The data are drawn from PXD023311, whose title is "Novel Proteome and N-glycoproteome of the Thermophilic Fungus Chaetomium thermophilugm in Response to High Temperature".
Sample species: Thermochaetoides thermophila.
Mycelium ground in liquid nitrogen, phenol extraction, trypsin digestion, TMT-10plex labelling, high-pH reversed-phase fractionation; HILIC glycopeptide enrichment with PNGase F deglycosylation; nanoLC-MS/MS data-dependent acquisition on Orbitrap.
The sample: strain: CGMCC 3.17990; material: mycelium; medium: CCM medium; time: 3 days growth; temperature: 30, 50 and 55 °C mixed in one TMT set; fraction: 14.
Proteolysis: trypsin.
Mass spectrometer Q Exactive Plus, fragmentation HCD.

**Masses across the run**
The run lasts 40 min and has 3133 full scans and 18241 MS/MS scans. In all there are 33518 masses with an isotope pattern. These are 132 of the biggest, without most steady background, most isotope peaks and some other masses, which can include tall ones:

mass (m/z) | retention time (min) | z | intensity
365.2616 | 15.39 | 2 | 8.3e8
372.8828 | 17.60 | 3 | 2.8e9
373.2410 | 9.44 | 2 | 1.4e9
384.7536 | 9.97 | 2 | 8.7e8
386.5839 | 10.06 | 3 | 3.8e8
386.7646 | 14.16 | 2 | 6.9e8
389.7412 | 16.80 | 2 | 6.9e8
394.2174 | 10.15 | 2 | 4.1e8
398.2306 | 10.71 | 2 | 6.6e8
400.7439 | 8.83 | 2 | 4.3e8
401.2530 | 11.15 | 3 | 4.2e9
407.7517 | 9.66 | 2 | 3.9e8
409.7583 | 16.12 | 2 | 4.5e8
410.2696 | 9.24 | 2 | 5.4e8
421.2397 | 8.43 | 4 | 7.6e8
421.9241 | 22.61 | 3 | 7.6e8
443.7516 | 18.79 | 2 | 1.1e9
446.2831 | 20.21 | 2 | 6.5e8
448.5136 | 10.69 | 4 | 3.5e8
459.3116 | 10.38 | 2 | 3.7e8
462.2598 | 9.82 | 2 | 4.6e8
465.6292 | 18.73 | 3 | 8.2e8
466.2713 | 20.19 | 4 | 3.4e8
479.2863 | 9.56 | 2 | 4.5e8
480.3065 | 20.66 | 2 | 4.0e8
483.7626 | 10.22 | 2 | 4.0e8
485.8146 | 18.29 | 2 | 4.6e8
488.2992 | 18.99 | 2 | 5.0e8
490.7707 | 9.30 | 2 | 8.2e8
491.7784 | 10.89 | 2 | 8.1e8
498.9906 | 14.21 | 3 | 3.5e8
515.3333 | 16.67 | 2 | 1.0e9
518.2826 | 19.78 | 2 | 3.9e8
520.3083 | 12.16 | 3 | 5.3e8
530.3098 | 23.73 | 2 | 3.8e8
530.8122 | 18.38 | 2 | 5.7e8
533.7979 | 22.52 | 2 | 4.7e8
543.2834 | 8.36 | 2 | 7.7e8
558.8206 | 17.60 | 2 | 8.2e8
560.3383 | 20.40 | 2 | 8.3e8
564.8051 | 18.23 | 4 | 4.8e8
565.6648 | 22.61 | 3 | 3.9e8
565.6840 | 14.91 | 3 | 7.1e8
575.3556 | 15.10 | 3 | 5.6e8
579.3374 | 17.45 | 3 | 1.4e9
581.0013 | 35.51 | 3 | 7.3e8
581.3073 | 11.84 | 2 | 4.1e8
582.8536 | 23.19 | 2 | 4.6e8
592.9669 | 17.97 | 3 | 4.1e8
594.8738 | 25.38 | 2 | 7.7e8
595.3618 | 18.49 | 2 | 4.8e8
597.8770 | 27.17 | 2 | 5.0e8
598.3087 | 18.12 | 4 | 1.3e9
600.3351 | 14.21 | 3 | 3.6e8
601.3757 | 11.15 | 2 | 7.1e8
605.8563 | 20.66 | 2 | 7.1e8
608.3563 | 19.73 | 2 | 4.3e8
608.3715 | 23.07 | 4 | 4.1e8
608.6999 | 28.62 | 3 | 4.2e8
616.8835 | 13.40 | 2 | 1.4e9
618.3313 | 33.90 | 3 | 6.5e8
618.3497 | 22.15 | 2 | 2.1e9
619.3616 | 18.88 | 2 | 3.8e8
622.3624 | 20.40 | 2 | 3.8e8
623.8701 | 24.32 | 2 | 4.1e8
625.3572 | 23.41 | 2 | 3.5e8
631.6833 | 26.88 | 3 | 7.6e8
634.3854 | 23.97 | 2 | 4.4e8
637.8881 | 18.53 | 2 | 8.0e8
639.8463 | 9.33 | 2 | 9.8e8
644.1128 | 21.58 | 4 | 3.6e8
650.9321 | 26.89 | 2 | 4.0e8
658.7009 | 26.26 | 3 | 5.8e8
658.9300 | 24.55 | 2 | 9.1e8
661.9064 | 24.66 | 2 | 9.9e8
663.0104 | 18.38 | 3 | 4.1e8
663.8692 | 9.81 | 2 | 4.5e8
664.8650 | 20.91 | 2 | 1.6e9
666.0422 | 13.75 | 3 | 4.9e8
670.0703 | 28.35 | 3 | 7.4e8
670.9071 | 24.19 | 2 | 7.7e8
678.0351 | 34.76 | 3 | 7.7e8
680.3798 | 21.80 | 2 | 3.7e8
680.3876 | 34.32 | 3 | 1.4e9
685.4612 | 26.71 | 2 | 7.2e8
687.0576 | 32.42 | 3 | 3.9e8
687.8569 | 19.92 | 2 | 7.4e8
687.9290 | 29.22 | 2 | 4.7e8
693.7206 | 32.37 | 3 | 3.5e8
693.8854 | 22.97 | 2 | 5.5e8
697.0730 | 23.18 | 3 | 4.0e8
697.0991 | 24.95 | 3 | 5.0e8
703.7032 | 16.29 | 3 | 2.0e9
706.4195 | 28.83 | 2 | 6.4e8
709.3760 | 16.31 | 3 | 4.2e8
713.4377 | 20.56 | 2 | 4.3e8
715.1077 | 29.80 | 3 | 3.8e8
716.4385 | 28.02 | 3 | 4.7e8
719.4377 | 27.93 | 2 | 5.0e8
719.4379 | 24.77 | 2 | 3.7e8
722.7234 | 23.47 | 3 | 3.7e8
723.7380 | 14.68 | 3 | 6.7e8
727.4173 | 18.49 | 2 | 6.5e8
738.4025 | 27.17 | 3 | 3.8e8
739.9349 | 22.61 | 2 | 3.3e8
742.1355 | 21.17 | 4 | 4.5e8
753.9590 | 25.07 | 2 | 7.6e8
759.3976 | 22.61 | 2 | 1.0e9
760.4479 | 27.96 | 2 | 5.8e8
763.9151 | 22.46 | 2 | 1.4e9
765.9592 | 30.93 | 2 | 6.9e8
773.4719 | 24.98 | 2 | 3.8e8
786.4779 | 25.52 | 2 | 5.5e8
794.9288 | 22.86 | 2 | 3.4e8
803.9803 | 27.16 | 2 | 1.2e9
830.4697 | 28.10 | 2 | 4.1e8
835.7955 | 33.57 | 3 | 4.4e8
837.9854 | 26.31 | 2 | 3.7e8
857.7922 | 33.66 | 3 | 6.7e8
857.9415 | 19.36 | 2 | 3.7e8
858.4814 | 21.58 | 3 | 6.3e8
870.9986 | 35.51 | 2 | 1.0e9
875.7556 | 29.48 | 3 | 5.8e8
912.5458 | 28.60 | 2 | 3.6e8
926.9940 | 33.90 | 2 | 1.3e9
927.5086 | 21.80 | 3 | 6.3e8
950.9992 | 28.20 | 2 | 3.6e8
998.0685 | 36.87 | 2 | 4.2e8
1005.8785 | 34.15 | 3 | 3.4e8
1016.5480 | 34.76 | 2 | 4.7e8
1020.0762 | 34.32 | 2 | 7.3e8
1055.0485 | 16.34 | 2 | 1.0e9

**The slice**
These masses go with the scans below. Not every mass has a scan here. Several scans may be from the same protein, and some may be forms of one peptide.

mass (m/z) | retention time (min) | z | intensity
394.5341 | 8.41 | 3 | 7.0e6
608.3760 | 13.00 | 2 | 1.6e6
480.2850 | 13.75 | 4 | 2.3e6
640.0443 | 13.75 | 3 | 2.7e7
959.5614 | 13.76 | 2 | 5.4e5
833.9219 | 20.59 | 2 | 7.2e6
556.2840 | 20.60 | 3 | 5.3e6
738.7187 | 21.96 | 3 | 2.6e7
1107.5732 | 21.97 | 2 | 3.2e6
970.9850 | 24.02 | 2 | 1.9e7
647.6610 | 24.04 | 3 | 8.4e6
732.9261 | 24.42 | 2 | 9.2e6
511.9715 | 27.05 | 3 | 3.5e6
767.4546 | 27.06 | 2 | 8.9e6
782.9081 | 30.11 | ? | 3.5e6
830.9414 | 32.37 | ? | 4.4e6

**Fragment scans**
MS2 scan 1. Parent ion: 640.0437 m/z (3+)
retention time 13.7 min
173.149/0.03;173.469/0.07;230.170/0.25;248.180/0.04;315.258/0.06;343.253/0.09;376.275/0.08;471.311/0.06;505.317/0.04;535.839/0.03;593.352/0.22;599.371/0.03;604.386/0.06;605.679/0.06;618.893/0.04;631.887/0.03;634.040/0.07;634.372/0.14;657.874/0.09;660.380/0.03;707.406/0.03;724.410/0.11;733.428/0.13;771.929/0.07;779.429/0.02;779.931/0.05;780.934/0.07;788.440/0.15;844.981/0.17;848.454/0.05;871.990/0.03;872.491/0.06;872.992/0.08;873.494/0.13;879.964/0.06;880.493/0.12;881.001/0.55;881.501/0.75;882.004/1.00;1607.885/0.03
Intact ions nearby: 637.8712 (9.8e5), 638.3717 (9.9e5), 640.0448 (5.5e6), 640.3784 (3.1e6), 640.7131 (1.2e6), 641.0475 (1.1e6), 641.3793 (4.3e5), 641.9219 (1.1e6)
Labelled peaks: y1 = 376.275, y2 = 505.317, y3 = 604.386, y4 = 733.428, y5 = 848.454, y7²⁺ = 660.380, y9²⁺ = 724.410, y10²⁺ = 788.440, b1 = 343.253, b2 = 471.311, b4 = 599.371, b6²⁺ = 535.839, b7²⁺ = 593.352, b8²⁺ = 657.874, b9²⁺ = 707.406, b10²⁺ = 771.929, y10-H2O²⁺ = 779.429, y10-NH3²⁺ = 779.931, a1 = 315.258, p-H2O³⁺ = 634.040, p-NH3³⁺ = 634.372, tag ion = 230.170
Candidate: (tmt)-LQGANK(tmt)DEVEK(tmt)
Confidence in the match: firm, 99%

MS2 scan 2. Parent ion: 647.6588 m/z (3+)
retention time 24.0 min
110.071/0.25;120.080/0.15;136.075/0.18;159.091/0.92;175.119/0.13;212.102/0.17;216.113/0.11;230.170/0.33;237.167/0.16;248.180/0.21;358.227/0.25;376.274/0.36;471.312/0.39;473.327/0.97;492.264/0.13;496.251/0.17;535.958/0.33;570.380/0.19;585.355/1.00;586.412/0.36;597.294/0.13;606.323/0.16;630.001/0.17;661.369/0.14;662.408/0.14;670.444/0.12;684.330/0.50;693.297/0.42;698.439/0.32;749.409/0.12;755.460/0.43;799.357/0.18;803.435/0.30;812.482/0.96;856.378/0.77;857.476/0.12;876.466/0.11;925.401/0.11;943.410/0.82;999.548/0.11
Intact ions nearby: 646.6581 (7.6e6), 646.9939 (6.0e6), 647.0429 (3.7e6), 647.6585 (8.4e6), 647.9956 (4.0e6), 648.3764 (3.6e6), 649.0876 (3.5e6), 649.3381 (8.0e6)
Labelled peaks: y1 = 175.119, y4 = 496.251, y5 = 597.294, y6 = 684.330, y7 = 799.357, y8 = 856.378, y9 = 943.410, b1 = 358.227, b2 = 471.312, b3 = 585.355, b4 = 698.439, b5 = 755.460, b6 = 812.482, y9-H2O = 925.401, a4 = 670.444, immonium Y = 136.075, immonium W = 159.091, tag ion = 230.170
Candidate: (tmt)-QLNIGGWSGDSTYGTR
Confidence in the match: firm, 99%

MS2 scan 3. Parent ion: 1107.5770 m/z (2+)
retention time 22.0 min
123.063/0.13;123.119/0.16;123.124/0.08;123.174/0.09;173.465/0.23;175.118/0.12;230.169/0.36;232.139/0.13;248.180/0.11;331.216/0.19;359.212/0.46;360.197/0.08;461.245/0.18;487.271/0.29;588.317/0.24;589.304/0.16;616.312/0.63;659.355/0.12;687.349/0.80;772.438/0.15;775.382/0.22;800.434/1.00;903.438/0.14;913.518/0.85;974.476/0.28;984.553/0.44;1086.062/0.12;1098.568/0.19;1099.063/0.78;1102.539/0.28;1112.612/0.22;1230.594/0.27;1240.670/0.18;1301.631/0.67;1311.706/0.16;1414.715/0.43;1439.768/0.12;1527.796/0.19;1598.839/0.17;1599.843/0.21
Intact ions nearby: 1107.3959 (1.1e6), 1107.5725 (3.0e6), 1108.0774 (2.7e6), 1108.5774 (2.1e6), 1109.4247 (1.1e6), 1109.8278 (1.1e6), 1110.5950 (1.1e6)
Labelled peaks: y1 = 175.118, y2 = 232.139, y3 = 360.197, y4 = 461.245, y5 = 589.304, y6 = 775.382, y7 = 903.438, y8 = 974.476, y9 = 1102.539, y10 = 1230.594, y11 = 1301.631, y12 = 1414.715, y13 = 1527.796, y14 = 1598.839, b1 = 359.212, b2 = 487.271, b3 = 616.312, b4 = 687.349, b5 = 800.434, b6 = 913.518, b7 = 984.553, b8 = 1112.612, b9 = 1240.670, b10 = 1311.706, b11 = 1439.768, a1 = 331.216, a3 = 588.317, a4 = 659.355, a5 = 772.438, p-H2O²⁺ = 1098.568, p-NH3²⁺ = 1099.063, tag ion = 230.169, y14 isotope = 1599.843
Candidate: (tmt)-EQEALLAQQAQWQTQGR
Confidence in the match: firm, 99%

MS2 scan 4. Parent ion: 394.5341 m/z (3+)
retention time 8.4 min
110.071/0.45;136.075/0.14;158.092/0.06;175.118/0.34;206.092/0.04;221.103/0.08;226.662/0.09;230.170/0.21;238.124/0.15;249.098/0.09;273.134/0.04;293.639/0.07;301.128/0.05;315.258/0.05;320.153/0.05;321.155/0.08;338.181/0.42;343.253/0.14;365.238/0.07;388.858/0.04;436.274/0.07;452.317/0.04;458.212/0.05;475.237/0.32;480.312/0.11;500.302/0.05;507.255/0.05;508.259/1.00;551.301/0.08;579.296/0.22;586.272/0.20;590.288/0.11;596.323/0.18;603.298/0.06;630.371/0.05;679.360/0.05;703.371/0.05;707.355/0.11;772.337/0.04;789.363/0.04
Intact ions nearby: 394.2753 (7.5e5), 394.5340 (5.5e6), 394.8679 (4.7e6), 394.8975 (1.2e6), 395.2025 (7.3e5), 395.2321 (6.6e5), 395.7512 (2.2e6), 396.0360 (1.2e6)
Labelled peaks: y1 = 175.118, y2 = 338.181, y3 = 475.237, y3²⁺ = 238.124, y4 = 603.298, y6 = 789.363, b2 = 508.259, b3 = 579.296, b4 = 707.355, y1-NH3 = 158.092, y2-NH3 = 321.155, y3-NH3 = 458.212, y4-NH3 = 586.272, y4-NH3²⁺ = 293.639, y6-NH3 = 772.337, a1 = 365.238, a3 = 551.301, a4 = 679.360, p-NH3³⁺ = 388.858, HY-CO internal = 273.134, HY internal = 301.128, immonium H = 110.071, immonium Y = 136.075, tag ion = 230.170
Candidate: (tmt)-YDAQHYR
Confidence in the match: firm, 99%

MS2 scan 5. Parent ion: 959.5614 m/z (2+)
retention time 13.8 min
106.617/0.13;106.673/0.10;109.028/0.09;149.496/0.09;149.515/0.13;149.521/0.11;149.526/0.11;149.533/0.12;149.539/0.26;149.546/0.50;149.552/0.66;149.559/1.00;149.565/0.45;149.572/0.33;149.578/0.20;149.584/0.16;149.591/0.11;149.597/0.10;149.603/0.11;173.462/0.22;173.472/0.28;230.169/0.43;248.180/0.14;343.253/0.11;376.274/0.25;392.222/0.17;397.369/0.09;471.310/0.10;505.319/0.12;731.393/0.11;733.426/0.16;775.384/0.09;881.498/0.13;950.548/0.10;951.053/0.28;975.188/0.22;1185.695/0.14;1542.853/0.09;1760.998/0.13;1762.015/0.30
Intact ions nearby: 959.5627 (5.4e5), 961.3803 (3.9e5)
The same neutral mass as scan 1, in a different charge state and at about the same time. Shared peaks include scan 1's b1, b2, y1, y2 and y4.
Labelled peaks: y1 = 376.274, y2 = 505.319, y4 = 733.426, b1 = 343.253, b2 = 471.310, b7 = 1185.695, b10 = 1542.853, p-H2O²⁺ = 950.548, p-NH3²⁺ = 951.053, tag ion = 230.169
Candidate: (tmt)-LQGANK(tmt)DEVEK(tmt)
Confidence in the match: firm, 99%

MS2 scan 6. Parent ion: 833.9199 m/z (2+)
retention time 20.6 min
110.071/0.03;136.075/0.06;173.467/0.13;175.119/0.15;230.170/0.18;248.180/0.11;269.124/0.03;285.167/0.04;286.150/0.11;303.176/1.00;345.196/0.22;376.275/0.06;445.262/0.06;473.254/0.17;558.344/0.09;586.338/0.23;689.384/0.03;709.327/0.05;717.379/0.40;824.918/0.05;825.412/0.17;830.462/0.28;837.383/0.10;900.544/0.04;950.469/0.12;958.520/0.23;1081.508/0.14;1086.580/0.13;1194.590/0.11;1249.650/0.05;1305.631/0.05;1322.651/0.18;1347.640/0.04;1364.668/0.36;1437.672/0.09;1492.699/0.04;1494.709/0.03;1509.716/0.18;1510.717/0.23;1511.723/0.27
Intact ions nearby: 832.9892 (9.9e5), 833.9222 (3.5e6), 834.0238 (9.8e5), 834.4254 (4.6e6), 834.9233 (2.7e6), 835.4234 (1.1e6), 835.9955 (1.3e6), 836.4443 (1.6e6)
Labelled peaks: y1 = 175.119, y2 = 303.176, y5 = 709.327, y6 = 837.383, y7 = 950.469, y8 = 1081.508, y9 = 1194.590, y10 = 1322.651, b1 = 345.196, b2 = 473.254, b3 = 586.338, b4 = 717.379, b5 = 830.462, b6 = 958.520, b7 = 1086.580, b8 = 1249.650, b9 = 1364.668, y2-H2O = 285.167, y2-NH3 = 286.150, y10-NH3 = 1305.631, b9-NH3 = 1347.640, a2 = 445.262, a3 = 558.344, a4 = 689.384, p-H2O²⁺ = 824.918, p-NH3²⁺ = 825.412, immonium Y = 136.075, tag ion = 230.170
Candidate: (tmt)-DQLMLQQYDQR
Confidence in the match: firm, 99%

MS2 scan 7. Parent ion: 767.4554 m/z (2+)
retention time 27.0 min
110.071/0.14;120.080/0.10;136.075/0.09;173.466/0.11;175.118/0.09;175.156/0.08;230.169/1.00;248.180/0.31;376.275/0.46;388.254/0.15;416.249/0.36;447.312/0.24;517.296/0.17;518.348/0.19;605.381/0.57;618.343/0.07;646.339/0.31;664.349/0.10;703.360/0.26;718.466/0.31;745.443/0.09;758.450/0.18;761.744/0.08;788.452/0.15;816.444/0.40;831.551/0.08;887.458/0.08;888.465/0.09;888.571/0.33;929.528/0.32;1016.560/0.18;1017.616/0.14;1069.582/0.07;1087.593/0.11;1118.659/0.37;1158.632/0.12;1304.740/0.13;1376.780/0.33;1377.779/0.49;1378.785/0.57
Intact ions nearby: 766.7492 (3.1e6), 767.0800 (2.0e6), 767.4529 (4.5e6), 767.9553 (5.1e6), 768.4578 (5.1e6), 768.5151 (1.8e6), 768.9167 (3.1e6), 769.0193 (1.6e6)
Labelled peaks: y1 = 376.275, y2 = 447.312, y3 = 518.348, y4 = 605.381, y5 = 718.466, y6 = 831.551, y7 = 888.571, y8 = 1017.616, y9 = 1118.659, b1 = 416.249, b2 = 517.296, b3 = 646.339, b4 = 703.360, b5 = 816.444, b6 = 929.528, b7 = 1016.560, b8 = 1087.593, b9 = 1158.632, b8-H2O = 1069.582, a1 = 388.254, a3 = 618.343, a5 = 788.452, p-H2O²⁺ = 758.450, tag ion = 230.169
Candidate: (tmt)-WTEGLISAAK(tmt)
Confidence in the match: firm, 99%

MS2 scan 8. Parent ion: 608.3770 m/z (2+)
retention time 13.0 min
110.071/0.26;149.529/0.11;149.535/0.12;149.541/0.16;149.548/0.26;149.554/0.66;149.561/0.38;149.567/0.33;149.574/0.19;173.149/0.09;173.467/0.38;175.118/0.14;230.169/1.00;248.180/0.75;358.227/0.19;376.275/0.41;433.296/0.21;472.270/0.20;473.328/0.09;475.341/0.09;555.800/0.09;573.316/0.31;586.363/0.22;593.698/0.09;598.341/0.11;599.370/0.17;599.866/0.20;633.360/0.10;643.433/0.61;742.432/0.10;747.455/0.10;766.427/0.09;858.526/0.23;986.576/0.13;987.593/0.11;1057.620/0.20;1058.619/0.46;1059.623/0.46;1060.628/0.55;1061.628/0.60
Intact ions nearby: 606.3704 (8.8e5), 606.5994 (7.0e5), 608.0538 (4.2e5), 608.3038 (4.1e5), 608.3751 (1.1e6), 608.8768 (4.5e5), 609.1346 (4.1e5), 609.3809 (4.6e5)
Labelled peaks: y1 = 376.275, y2 = 433.296, y4 = 643.433, y6 = 858.526, b1 = 358.227, b2 = 472.270, b3 = 573.316, b5-NH3 = 766.427, p-H2O²⁺ = 599.370, p-NH3²⁺ = 599.866, tag ion = 230.169
Candidate: (tmt)-QNTPLGK(tmt)
Confidence in the match: firm, 99%

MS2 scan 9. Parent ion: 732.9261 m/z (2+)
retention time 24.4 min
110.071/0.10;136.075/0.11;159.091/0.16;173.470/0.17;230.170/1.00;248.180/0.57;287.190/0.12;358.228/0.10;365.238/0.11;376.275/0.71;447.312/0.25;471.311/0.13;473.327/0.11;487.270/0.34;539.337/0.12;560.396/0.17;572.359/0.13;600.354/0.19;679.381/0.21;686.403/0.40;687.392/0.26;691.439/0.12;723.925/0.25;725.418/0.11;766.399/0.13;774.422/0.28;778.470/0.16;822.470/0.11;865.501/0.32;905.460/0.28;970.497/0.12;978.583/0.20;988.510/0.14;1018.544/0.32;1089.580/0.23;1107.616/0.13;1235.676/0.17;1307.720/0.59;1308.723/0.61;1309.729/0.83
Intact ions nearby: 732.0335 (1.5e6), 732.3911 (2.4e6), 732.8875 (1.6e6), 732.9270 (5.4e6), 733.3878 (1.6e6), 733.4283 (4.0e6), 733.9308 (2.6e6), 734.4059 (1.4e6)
Labelled peaks: y1 = 376.275, y2 = 447.312, y3 = 560.396, y4 = 691.439, y5 = 778.470, y6 = 865.501, y7 = 978.583, y8 = 1107.616, b1 = 287.190, b2 = 358.228, b3 = 487.270, b4 = 600.354, b5 = 687.392, b6 = 774.422, b7 = 905.460, b8 = 1018.544, b9 = 1089.580, a4 = 572.359, p-H2O²⁺ = 723.925, tag ion = 230.170
Candidate: (tmt)-GAELSSMLAK(tmt)
Confidence in the match: firm, 99%

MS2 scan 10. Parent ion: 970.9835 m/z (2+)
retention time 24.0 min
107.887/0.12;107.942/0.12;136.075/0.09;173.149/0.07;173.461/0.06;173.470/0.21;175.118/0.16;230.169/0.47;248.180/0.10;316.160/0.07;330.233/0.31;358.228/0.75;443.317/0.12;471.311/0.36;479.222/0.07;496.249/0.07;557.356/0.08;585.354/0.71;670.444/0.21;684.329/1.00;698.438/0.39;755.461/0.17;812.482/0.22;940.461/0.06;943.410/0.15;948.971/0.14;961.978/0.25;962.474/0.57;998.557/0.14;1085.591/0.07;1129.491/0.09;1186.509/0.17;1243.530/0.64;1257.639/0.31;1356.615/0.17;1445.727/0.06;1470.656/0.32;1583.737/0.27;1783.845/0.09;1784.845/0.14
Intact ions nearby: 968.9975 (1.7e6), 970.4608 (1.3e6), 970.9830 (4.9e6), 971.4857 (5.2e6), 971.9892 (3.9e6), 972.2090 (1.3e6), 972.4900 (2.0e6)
Same neutral mass as scan 2, in a different charge state and at about the same time. Shared peaks include that scan's b3, b4, b5, b6, y1, y4, y6 and y9.
Labelled peaks: y1 = 175.118, y4 = 496.249, y6 = 684.329, y9 = 943.410, y10 = 1129.491, y11 = 1186.509, y12 = 1243.530, y13 = 1356.615, y14 = 1470.656, y15 = 1583.737, b1 = 358.228, b2 = 471.311, b3 = 585.354, b4 = 698.438, b5 = 755.461, b6 = 812.482, b7 = 998.557, b8 = 1085.591, b10 = 1257.639, b12 = 1445.727, y3-NH3 = 316.160, y4-NH3 = 479.222, a1 = 330.233, a2 = 443.317, a3 = 557.356, a4 = 670.444, p-H2O²⁺ = 961.978, p-NH3²⁺ = 962.474, immonium Y = 136.075, tag ion = 230.169
Candidate: (tmt)-QLNIGGWSGDSTYGTR
Confidence in the match: firm, 99%

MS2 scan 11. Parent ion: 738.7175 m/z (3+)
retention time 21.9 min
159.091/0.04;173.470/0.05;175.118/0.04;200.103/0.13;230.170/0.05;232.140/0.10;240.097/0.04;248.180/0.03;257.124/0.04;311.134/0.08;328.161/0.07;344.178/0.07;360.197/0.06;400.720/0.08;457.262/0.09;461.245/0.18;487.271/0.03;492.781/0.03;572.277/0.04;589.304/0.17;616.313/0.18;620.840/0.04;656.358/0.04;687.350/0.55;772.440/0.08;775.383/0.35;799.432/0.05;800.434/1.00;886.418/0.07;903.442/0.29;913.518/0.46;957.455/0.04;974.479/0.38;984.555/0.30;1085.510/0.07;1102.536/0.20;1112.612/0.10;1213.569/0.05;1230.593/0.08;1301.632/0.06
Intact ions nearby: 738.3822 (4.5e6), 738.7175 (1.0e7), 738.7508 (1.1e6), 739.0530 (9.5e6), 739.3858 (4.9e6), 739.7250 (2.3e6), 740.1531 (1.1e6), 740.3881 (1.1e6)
The same neutral mass as scan 3, at another charge and at about the same time. Recurring here: that scan's y4, y5, y6, y7, y8, y9, y10 and y11.
Labelled peaks: y1 = 175.118, y2 = 232.140, y3 = 360.197, y4 = 461.245, y5 = 589.304, y6 = 775.383, y7 = 903.442, y8 = 974.479, y9 = 1102.536, y10 = 1230.593, y11 = 1301.632, b2 = 487.271, b3 = 616.313, b4 = 687.350, b5 = 800.434, b6 = 913.518, b7 = 984.555, b8 = 1112.612, y5-NH3 = 572.277, y7-NH3 = 886.418, y8-NH3 = 957.455, y9-NH3 = 1085.510, y10-NH3 = 1213.569, a5 = 772.440, AQ internal = 200.103, QQ internal = 257.124, AQQ internal = 328.161, immonium W = 159.091, tag ion = 230.170
Candidate: (tmt)-EQEALLAQQAQWQTQGR
Confidence in the match: firm, 99%

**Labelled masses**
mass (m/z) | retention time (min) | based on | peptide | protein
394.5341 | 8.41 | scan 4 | (tmt)-YDAQHYR | Uncharacterized protein (G0S106)
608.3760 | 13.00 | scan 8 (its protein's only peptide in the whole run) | (tmt)-QNTPLGK(tmt) | Peroxisomal ATPase PEX1 (G0RZG1) (rests on one peptide)
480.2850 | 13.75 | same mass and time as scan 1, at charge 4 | (tmt)-LQGANK(tmt)DEVEK(tmt) | Uncharacterized protein (G0S106)
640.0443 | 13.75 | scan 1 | (tmt)-LQGANK(tmt)DEVEK(tmt) | Uncharacterized protein (G0S106)
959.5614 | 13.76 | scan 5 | (tmt)-LQGANK(tmt)DEVEK(tmt) | Uncharacterized protein (G0S106)
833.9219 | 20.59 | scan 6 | (tmt)-DQLMLQQYDQR | Uncharacterized protein (G0S106)
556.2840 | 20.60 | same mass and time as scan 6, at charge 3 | (tmt)-DQLMLQQYDQR | Uncharacterized protein (G0S106)
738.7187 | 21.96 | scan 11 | (tmt)-EQEALLAQQAQWQTQGR | Uncharacterized protein (G0S106)
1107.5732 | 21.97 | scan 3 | (tmt)-EQEALLAQQAQWQTQGR | Uncharacterized protein (G0S106)
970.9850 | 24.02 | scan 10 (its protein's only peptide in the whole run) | (tmt)-QLNIGGWSGDSTYGTR | Glyoxal oxidase-like protein (G0SBL0) (rests on one peptide)
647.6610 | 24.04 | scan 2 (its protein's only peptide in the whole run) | (tmt)-QLNIGGWSGDSTYGTR | Glyoxal oxidase-like protein (G0SBL0) (rests on one peptide)
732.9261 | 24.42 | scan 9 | (tmt)-GAELSSMLAK(tmt) | Uncharacterized protein (G0S106)
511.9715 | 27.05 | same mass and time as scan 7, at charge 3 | (tmt)-WTEGLISAAK(tmt) | Uncharacterized protein (G0S106)
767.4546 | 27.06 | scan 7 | (tmt)-WTEGLISAAK(tmt) | Uncharacterized protein (G0S106)
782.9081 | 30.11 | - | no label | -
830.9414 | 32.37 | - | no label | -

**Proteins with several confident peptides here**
- Scans 1, 3, 4, 5, 6, 7, 9 and 11: 6 peptides of Uncharacterized protein (CTHT_0011900, G0S106, Chaetomium thermophilum). These scans cover residues 233-239, 363-379, 397-407, 516-526, 546-555 and 905-914 of its 1050 residues.